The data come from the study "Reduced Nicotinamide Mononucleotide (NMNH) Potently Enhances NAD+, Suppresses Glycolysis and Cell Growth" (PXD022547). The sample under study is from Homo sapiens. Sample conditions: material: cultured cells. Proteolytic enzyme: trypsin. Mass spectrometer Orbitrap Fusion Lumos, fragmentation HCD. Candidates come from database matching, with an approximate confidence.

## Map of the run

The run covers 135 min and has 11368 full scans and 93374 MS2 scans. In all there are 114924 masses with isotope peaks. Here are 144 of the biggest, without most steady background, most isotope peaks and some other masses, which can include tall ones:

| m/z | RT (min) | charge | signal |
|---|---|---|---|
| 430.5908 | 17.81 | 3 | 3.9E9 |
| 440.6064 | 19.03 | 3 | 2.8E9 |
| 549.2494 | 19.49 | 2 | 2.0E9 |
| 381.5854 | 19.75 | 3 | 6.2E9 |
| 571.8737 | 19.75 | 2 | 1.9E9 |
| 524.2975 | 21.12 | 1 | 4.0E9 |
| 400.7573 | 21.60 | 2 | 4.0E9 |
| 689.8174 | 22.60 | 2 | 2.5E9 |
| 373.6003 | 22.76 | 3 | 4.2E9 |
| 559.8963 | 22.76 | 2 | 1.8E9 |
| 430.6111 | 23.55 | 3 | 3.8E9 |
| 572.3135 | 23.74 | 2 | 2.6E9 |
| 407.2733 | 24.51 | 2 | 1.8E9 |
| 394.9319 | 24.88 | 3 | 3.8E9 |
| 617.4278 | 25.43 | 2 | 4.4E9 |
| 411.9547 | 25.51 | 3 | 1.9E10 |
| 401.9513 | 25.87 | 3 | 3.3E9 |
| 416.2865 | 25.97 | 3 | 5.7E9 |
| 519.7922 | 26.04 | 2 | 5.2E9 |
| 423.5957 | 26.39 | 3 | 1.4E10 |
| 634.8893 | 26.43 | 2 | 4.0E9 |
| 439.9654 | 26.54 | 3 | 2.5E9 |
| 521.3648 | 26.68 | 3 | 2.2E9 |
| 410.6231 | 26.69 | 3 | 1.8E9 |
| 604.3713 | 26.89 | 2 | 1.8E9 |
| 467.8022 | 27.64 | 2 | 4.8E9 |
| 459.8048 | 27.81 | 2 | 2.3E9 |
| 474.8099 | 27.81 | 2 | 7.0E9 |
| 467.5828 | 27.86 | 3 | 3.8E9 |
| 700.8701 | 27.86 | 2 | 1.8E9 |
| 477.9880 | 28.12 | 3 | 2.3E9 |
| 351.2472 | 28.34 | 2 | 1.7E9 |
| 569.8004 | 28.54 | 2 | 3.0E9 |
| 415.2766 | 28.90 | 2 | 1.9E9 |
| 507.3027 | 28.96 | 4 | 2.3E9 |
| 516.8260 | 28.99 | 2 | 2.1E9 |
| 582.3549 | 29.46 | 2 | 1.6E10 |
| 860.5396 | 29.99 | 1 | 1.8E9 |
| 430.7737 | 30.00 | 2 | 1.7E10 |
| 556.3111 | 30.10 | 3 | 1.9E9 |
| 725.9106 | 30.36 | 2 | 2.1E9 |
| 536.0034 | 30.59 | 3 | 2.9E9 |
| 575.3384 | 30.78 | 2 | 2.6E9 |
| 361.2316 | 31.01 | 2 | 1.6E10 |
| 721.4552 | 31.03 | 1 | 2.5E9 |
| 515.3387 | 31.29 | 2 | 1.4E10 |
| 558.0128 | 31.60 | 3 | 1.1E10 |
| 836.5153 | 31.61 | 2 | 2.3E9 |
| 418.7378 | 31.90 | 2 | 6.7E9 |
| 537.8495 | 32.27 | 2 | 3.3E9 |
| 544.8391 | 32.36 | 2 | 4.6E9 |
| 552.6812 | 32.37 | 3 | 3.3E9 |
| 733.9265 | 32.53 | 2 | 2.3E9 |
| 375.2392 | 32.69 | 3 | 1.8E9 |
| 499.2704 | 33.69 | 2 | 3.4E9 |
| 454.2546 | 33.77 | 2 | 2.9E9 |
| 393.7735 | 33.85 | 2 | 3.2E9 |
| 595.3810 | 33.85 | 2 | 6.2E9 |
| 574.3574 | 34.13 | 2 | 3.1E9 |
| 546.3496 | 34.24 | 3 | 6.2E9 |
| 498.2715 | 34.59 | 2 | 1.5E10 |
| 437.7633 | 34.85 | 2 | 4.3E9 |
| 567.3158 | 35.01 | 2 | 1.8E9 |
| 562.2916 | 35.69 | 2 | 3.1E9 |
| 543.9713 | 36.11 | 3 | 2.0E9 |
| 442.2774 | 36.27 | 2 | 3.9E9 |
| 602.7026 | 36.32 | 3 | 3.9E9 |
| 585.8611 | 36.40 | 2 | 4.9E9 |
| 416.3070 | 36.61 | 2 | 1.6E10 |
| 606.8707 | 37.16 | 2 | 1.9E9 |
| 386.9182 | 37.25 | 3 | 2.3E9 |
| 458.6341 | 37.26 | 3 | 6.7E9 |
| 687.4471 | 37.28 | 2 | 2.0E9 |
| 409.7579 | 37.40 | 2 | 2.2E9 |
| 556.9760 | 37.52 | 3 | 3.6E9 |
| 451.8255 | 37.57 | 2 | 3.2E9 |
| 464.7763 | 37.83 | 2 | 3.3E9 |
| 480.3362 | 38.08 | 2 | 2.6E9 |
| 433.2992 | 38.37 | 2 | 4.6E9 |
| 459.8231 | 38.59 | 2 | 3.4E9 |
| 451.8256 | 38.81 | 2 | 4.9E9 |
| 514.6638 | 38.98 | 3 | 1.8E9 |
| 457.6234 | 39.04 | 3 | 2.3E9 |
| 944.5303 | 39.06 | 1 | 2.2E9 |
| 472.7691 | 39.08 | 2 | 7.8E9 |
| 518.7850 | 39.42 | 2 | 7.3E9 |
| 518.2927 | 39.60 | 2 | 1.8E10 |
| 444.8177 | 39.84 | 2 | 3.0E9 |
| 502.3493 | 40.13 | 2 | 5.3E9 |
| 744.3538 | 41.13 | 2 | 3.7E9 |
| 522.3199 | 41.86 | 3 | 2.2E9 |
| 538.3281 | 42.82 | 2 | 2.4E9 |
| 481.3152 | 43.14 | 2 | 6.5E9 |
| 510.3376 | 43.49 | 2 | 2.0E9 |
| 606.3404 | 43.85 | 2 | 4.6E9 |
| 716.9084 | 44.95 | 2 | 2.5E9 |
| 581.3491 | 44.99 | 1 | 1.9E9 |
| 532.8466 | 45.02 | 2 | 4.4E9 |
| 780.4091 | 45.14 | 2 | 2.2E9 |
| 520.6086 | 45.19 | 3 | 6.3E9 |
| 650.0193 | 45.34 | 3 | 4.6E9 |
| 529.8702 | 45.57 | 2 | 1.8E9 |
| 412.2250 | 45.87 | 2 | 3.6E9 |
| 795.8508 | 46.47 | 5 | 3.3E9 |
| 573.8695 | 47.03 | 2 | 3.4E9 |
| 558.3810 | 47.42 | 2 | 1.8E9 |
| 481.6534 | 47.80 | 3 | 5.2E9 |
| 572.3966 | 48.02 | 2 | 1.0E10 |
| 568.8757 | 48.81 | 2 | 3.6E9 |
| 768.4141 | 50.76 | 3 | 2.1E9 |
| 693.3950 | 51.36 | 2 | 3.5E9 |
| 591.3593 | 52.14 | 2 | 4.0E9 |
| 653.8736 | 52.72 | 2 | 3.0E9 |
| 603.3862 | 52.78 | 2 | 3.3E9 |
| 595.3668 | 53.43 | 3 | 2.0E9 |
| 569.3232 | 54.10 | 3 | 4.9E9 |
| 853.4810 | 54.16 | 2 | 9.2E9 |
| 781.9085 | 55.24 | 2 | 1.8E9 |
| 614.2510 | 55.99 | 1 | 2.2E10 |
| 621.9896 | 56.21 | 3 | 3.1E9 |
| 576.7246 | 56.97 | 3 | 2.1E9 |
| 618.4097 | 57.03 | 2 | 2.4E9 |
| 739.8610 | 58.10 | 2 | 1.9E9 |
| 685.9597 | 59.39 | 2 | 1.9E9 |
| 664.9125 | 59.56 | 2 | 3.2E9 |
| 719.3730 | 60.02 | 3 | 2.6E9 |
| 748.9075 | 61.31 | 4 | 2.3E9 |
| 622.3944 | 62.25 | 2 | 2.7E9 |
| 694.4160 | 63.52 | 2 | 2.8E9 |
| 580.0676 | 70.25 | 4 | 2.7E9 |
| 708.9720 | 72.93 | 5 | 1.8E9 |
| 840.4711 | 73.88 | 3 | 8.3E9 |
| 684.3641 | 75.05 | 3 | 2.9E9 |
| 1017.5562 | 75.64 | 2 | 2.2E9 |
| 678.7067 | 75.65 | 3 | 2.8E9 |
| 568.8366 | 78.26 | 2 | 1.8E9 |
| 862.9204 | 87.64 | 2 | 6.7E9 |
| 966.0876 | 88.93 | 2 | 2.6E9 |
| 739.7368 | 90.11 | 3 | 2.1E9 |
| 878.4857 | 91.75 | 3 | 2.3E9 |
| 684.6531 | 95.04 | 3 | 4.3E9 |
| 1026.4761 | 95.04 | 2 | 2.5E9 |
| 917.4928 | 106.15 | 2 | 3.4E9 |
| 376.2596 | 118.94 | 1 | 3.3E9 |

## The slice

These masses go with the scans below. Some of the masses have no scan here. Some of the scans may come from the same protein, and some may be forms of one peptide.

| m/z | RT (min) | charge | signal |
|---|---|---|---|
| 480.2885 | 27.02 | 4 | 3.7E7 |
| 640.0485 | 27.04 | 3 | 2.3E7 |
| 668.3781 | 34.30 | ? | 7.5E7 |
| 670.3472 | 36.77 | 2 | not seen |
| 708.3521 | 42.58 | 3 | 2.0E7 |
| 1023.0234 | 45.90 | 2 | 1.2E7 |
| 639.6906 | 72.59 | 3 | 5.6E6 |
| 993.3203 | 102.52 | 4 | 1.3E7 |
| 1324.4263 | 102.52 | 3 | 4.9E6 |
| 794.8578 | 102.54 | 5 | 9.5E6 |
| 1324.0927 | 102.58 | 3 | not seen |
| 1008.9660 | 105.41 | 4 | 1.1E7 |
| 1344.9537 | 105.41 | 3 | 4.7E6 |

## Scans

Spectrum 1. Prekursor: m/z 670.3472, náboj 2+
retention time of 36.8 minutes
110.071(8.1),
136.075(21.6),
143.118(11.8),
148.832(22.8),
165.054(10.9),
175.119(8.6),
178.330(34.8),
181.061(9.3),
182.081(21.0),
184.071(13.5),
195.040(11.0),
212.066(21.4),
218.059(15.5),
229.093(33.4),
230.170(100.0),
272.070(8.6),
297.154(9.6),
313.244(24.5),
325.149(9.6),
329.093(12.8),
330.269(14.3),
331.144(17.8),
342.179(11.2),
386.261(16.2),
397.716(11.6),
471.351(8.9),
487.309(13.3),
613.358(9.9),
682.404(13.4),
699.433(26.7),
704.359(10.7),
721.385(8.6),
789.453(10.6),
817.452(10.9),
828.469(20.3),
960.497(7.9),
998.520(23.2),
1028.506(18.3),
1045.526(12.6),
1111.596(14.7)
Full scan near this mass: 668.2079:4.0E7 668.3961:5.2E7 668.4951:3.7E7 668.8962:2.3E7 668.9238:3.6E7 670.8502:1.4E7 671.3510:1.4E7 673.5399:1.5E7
Peptide candidates:
1. NNLK[TMT6plex]EC[Carbamidomethyl]GLY (confidence 99%)
Fragment ions: imm Y 136.075; y1 182.081; b2-NH3 212.066; b2 229.093; tag ion 230.170; b3-NH3 325.149; int. C[Carbamidomethyl]GL 331.144; b3 342.179; b4-NH3 682.404; b4 699.433; int. K[TMT6plex]EC[Carbamidomethyl]G 704.359; b5 828.469; y6 998.520; b7-NH3 1028.506; b7 1045.526; y7 1111.596

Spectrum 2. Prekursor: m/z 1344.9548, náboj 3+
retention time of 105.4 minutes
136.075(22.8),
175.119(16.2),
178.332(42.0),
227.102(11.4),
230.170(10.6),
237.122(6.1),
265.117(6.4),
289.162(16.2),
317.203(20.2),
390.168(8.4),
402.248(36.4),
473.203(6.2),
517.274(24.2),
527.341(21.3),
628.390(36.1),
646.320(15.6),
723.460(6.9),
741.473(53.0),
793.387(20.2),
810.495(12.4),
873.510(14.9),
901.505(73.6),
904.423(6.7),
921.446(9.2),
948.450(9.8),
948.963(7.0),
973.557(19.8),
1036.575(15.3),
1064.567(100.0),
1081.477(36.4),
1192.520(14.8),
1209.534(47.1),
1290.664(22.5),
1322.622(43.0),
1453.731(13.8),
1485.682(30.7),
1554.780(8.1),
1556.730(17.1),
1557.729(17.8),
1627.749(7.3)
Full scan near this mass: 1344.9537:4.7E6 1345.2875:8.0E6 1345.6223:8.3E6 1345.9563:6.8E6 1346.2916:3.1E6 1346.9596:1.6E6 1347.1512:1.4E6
Peptide candidates:
1. [TMT6plex]-SPLTIC[Carbamidomethyl]YPEYTGSNTYEEAAAYIQC[Carbamidomethyl]QFEDLNR (confidence 99%)
Fragment ions: imm Y 136.075; y1 175.119; int. PE 227.102; tag ion 230.170; int. YT-CO 237.122; int. YT 265.117; y2 289.162; b1 317.203; int. YPE 390.168; y3 402.248; y4 517.274; b3 527.341; b4 628.390; y5 646.320; b5-H2O 723.460; b5 741.473; y6 793.387; a6 873.510; b6 901.505; y7-NH3 904.423; y7 921.446; a7 1036.575; b7 1064.567; y8 1081.477; y9-NH3 1192.520; y9 1209.534; b9 1290.664; y10 1322.622; b10 1453.731; y11 1485.682; b11 1554.780; y12 1556.730; y12 isotope 1557.729; y13 1627.749

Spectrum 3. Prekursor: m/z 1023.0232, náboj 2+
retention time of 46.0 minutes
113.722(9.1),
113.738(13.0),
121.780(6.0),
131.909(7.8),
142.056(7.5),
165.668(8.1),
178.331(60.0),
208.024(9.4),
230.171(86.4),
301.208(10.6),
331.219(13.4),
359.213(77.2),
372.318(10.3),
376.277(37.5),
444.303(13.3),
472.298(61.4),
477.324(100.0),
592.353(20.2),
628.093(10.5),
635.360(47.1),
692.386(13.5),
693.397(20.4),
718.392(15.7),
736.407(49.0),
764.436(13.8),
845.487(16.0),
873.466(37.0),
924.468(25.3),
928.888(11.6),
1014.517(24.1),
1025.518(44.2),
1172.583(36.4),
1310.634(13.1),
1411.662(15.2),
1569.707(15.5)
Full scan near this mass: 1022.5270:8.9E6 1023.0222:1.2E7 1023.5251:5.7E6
Peptide candidates:
1. [TMT6plex]-EIYTHFTC[Carbamidomethyl]ATDTK[TMT6plex] (confidence 99%)
Fragment ions: tag ion 230.171; a1 331.219; b1 359.213; y1 376.277; a2 444.303; b2 472.298; y2 477.324; y3 592.353; b3 635.360; y4 693.397; b4-H2O 718.392; b4 736.407; y5 764.436; b5 873.466; y6 924.468; precursor-NH3^2+ 1014.517; y7 1025.518; y8 1172.583

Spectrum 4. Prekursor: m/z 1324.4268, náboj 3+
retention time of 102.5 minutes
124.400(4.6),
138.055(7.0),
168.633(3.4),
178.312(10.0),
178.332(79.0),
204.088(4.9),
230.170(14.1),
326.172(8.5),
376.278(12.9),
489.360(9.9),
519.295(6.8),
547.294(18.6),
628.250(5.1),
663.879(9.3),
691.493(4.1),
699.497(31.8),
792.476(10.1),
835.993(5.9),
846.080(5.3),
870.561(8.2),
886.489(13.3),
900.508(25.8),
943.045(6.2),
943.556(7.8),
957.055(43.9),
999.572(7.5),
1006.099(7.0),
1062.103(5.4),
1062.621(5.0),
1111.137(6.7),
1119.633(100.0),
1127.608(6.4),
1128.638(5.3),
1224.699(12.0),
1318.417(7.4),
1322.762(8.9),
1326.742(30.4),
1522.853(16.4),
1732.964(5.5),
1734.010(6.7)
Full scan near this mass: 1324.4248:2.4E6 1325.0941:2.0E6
Peptide candidates:
1. [TMT6plex]-STEPELIQVK[TMT6plex]SELPLDPLPVPTEEGNPLLK[TMT6plex] as its M+1 isotope (confidence 99%)
Fragment ions: tag ion 230.170; int. PLD 326.172; y1 376.278; y2 489.360; a3 519.295; b3 547.294; y10^2+ 663.879; y4 699.497; b10^2+ 792.476; b11^2+ 835.993; y6 870.561; b6 886.489; b12^2+ 900.508; b13^2+ 957.055; b7 999.572; b15^2+ 1062.103; b16-NH3^2+ 1111.137; b16^2+ 1119.633; b8 1127.608; y8 1128.638; b18^2+ 1224.699; precursor-NH3^3+ 1318.417; b20^2+ 1322.762; y10 1326.742; y12 1522.853; b28-NH3^2+ 1732.964

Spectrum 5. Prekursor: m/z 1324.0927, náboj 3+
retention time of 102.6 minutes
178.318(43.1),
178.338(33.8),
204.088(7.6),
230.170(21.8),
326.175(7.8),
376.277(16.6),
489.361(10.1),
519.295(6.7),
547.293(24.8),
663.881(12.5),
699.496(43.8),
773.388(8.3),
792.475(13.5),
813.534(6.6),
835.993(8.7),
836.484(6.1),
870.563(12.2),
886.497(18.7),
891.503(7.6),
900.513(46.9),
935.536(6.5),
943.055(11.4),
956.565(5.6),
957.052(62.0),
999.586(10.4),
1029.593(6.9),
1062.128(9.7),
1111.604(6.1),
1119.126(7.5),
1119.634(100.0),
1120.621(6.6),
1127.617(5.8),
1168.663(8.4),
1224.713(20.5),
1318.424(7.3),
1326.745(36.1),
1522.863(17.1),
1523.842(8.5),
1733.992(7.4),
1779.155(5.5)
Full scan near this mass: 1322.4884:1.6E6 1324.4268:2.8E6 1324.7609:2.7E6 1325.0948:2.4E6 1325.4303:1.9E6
Peptide candidates:
1. [TMT6plex]-STEPELIQVK[TMT6plex]SELPLDPLPVPTEEGNPLLK[TMT6plex] (confidence 99%)
Fragment ions: tag ion 230.170; y1 376.277; y2 489.361; a3 519.295; b3 547.293; y10^2+ 663.881; y4 699.496; b5 773.388; b10^2+ 792.475; y5 813.534; b11^2+ 835.993; y6 870.563; b12-H2O^2+ 891.503; b12^2+ 900.513; b13^2+ 957.052; y17^2+ 1029.593; b15^2+ 1062.128; y8-NH3 1111.604; b16^2+ 1119.634; b8 1127.617; b18^2+ 1224.713; precursor-NH3^3+ 1318.424; y10 1326.745; y12 1522.863

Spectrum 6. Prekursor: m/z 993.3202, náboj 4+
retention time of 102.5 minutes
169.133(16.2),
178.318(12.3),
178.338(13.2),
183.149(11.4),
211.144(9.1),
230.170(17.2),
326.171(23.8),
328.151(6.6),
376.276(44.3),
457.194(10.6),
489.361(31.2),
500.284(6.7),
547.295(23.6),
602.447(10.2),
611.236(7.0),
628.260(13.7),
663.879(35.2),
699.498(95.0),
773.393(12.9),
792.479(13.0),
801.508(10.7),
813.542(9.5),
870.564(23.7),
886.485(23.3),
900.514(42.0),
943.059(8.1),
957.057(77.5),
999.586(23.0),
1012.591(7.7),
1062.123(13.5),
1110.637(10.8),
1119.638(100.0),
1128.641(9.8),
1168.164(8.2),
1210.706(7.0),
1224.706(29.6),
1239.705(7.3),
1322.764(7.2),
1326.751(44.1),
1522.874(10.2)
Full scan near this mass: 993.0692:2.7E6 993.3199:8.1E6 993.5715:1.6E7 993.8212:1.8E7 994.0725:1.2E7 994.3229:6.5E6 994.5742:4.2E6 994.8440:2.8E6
Same neutral mass as scan 5, at another charge and at about the same time. Recurring here: that scan's y1, y2, y4, y5, y6, y10, y10^2+ and y12.
Peptide candidates:
1. [TMT6plex]-STEPELIQVK[TMT6plex]SELPLDPLPVPTEEGNPLLK[TMT6plex] (confidence 99%)
Fragment ions: int. LP-CO 183.149; int. LP 211.144; tag ion 230.170; int. PLD 326.171; int. TEP 328.151; y1 376.276; int. TEPE 457.194; y2 489.361; b3 547.295; y3 602.447; int. PTEEGN 628.260; y10^2+ 663.879; y4 699.498; b5 773.393; b10^2+ 792.479; y5 813.542; y6 870.564; b12^2+ 900.514; b13^2+ 957.057; b15^2+ 1062.123; y8-H2O 1110.637; b16^2+ 1119.638; y8 1128.641; b17^2+ 1168.164; b18^2+ 1224.706; b20^2+ 1322.764; y10 1326.751; y12 1522.874

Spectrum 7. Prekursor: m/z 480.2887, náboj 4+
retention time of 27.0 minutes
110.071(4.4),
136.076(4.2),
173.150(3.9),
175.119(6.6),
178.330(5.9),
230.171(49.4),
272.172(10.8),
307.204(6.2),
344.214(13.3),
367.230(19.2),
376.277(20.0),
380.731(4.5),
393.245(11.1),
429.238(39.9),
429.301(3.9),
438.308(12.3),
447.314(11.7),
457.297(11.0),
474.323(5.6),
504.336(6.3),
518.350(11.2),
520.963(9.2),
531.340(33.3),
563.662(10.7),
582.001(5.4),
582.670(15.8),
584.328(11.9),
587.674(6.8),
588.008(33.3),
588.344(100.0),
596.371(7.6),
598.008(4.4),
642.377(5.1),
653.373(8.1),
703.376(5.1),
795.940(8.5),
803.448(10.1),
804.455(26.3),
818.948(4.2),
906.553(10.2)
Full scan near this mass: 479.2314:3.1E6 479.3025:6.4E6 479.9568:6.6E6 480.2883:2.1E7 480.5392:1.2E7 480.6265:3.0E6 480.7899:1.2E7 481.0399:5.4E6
Peptide candidates:
1. [TMT6plex]-NLREDGEK[TMT6plex]AAK[TMT6plex] (confidence 99%)
Fragment ions: tag ion 230.171; b3^2+ 307.204; b1 344.214; y1 376.277; b5^2+ 429.238; a2 429.301; y4^2+ 438.308; y2 447.314; b2 457.297; y3 518.350; y6^2+ 531.340; b3-NH3 596.371; y8^2+ 653.373

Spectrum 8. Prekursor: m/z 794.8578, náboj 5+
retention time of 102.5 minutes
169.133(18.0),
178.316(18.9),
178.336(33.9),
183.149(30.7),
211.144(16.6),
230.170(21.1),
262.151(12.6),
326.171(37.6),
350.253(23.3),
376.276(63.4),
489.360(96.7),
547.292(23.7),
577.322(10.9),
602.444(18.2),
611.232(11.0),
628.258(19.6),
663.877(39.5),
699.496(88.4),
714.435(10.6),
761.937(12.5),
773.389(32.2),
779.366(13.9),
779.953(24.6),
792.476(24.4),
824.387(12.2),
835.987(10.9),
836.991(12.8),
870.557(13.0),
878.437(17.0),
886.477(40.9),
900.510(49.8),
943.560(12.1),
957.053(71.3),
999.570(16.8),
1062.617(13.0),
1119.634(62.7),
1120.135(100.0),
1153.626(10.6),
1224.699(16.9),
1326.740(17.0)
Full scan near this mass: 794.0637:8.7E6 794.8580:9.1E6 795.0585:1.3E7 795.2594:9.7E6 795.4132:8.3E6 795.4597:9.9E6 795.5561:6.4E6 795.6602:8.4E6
The same neutral mass as scan 6, at another charge and at about the same time. The peaks in common include that scan's b18^2+, y1, y2, y3, y4, y6, y10 and y10^2+.
Peptide candidates:
1. [TMT6plex]-STEPELIQVK[TMT6plex]SELPLDPLPVPTEEGNPLLK[TMT6plex] (confidence 99%)
Fragment ions: int. LP-CO 183.149; int. LP 211.144; tag ion 230.170; int. PLD 326.171; y4^2+ 350.253; y1 376.276; y2 489.360; b3 547.292; y3 602.444; int. PTEEGN 628.258; y10^2+ 663.877; y4 699.496; y12^2+ 761.937; b5 773.389; b10^2+ 792.476; b11^2+ 835.987; y6 870.557; b6 886.477; b12^2+ 900.510; b13^2+ 957.053; b16^2+ 1119.634; b16^2+ isotope 1120.135; b18^2+ 1224.699; y10 1326.740

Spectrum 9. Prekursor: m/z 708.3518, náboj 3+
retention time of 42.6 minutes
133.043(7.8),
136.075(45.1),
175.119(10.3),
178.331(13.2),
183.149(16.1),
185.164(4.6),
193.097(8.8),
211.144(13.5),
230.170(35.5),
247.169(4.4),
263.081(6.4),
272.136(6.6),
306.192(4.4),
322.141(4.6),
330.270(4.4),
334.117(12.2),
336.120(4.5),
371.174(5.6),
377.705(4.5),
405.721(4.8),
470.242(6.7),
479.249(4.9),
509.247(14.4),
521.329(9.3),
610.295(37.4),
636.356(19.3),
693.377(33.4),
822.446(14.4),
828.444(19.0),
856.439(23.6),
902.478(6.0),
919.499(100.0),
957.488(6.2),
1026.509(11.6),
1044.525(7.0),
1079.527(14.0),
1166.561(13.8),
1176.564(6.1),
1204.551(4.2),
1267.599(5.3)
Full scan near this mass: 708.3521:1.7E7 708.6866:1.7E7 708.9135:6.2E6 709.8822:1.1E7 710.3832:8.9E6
Peptide candidates:
1. K[TMT6plex]YDGYTSC[Carbamidomethyl]PLVTGYNR (confidence 95%)
2. [TMT6plex]-KYDGYTSC[Carbamidomethyl]PLVTGYNR (confidence 5%)
Too few site-determining ions to place the modification firmly.
Fragment ions for the leading candidate: imm C(cam) 133.043; imm Y 136.075; y1 175.119; int. PL-CO 183.149; int. PL 211.144; tag ion 230.170; y2-NH3 272.136; int. GYT 322.141; a1 330.270; int. YDG 336.120; int. C[Carbamidomethyl]PL 371.174; b6-H2O^2+ 470.242; b6^2+ 479.249; y4 509.247; b2 521.329; y5 610.295; b3 636.356; b4 693.377; y7 822.446; a5 828.444; b5 856.439; y8-NH3 902.478; y8 919.499; b6 957.488; b7-H2O 1026.509; b7 1044.525; y9 1079.527; y10 1166.561; b8 1204.551; y11 1267.599

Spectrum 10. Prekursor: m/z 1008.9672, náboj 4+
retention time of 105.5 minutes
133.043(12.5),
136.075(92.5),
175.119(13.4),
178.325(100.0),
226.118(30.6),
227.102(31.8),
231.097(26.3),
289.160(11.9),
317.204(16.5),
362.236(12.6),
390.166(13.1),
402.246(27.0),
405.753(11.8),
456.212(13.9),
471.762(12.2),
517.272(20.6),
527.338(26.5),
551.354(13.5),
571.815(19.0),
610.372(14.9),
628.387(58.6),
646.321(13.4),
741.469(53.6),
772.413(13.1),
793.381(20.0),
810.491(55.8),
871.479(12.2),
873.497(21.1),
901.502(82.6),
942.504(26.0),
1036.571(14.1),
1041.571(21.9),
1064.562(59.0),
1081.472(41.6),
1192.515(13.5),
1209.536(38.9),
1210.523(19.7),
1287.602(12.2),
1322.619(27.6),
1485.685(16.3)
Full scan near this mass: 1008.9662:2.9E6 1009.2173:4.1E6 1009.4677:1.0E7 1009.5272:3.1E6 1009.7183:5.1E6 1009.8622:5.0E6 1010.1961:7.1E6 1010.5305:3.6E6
Same neutral mass as scan 2, in a different charge state and at about the same time. The peaks in common include that scan's y3, y4, y5, y6, y8, y9, y10 and y11.
Peptide candidates:
1. [TMT6plex]-SPLTIC[Carbamidomethyl]YPEYTGSNTYEEAAAYIQC[Carbamidomethyl]QFEDLNR (confidence 99%)
Fragment ions: imm C(cam) 133.043; imm Y 136.075; y1 175.119; int. PE 227.102; y2 289.160; b1 317.204; int. YPE 390.166; y3 402.246; y4 517.272; b3 527.338; b4-H2O 610.372; b4 628.387; y5 646.321; b5 741.469; y6 793.381; b6 901.502; a7 1036.571; b7 1064.562; y8 1081.472; y9-NH3 1192.515; y9 1209.536; y10 1322.619; y11 1485.685

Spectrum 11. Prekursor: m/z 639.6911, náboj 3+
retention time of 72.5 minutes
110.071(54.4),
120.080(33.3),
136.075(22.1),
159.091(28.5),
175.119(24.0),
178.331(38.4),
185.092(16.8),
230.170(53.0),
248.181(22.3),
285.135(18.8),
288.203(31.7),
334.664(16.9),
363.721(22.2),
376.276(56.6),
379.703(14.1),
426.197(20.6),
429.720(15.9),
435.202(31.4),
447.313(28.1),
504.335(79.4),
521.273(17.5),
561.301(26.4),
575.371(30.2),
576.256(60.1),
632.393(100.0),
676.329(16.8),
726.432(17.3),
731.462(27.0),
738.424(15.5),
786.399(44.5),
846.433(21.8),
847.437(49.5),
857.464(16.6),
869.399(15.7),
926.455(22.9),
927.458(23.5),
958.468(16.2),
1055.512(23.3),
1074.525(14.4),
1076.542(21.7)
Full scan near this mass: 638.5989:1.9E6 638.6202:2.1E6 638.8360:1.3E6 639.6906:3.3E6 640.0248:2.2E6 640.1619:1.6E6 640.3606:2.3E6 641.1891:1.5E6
Peptide candidates:
1. HFYQPIWTLVGAGAK[TMT6plex] (confidence 99%)
Fragment ions: imm H 110.071; imm F 120.080; imm Y 136.075; imm W 159.091; tag ion 230.170; b2 285.135; y1 376.276; y2 447.313; y3 504.335; y4 575.371; b4 576.256; y5 632.393; y12-H2O^2+ 726.432; y6 731.462; b6 786.399; b8-H2O 1055.512

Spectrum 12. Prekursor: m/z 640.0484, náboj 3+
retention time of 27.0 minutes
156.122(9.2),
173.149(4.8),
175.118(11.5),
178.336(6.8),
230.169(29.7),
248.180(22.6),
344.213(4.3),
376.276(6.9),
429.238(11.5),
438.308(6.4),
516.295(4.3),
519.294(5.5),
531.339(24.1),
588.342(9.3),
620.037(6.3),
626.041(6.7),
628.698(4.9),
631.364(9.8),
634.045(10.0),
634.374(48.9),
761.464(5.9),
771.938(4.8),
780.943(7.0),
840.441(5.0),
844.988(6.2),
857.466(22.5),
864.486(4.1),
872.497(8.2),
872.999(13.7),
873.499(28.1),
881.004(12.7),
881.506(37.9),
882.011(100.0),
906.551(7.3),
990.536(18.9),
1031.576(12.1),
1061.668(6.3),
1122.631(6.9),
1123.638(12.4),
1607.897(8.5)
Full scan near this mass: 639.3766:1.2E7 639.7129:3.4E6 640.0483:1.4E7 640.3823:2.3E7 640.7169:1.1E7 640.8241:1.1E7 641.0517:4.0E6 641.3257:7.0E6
Same neutral mass as scan 7, at another charge and at about the same time. Recurring here: that scan's b1, b5^2+, y1, y4^2+ and y6^2+.
Peptide candidates:
1. [TMT6plex]-NLREDGEK[TMT6plex]AAK[TMT6plex] (confidence 90%)
Fragment ions: tag ion 230.169; b1 344.213; y1 376.276; b5^2+ 429.238; y4^2+ 438.308; y6^2+ 531.339; precursor-H2O^3+ 634.045; precursor-NH3^3+ 634.374; b10^2+ 771.938; b5-NH3 840.441; b5 857.466; y6 1061.668

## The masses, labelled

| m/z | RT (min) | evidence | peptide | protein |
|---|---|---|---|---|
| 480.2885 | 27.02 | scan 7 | [TMT6plex]-NLREDGEK[TMT6plex]AAK[TMT6plex] | GNAI3 |
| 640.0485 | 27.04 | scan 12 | [TMT6plex]-NLREDGEK[TMT6plex]AAK[TMT6plex] | GNAI3 |
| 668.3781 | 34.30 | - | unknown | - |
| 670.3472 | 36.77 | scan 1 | NNLK[TMT6plex]EC[Carbamidomethyl]GLY | GNAI3 |
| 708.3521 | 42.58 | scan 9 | K[TMT6plex]YDGYTSC[Carbamidomethyl]PLVTGYNR (site uncertain) | SQOR |
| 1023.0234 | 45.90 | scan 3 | [TMT6plex]-EIYTHFTC[Carbamidomethyl]ATDTK[TMT6plex] | GNAI3 (or a close relative) |
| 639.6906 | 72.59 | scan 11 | HFYQPIWTLVGAGAK[TMT6plex] | SQOR |
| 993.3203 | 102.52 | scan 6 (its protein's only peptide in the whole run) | [TMT6plex]-STEPELIQVK[TMT6plex]SELPLDPLPVPTEEGNPLLK[TMT6plex] | SLC1A5 (rests on one peptide) |
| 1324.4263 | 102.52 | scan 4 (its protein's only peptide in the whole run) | [TMT6plex]-STEPELIQVK[TMT6plex]SELPLDPLPVPTEEGNPLLK[TMT6plex] as its M+1 isotope | SLC1A5 (rests on one peptide) |
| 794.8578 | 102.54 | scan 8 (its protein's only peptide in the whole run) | [TMT6plex]-STEPELIQVK[TMT6plex]SELPLDPLPVPTEEGNPLLK[TMT6plex] | SLC1A5 (rests on one peptide) |
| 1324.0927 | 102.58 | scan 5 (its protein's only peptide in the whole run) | [TMT6plex]-STEPELIQVK[TMT6plex]SELPLDPLPVPTEEGNPLLK[TMT6plex] | SLC1A5 (rests on one peptide) |
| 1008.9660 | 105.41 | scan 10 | [TMT6plex]-SPLTIC[Carbamidomethyl]YPEYTGSNTYEEAAAYIQC[Carbamidomethyl]QFEDLNR | GNAI3 |
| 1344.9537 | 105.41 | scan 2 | [TMT6plex]-SPLTIC[Carbamidomethyl]YPEYTGSNTYEEAAAYIQC[Carbamidomethyl]QFEDLNR | GNAI3 |

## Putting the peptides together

- Scans 1, 2, 3, 7, 10 and 12: 4 peptides of Guanine nucleotide-binding protein G(i) subunit alpha-3 (GNAI3, P08754). These scans cover residues 22-32, 281-312, 318-330 and 346-354 of its 354 residues. 1 of the peptides could also come from a close relative.
- Scans 9 and 11: 2 peptides of Sulfide:quinone oxidoreductase, mitochondrial (SQOR, Q9Y6N5). These scans cover residues 80-94 and 372-387 of its 450 residues.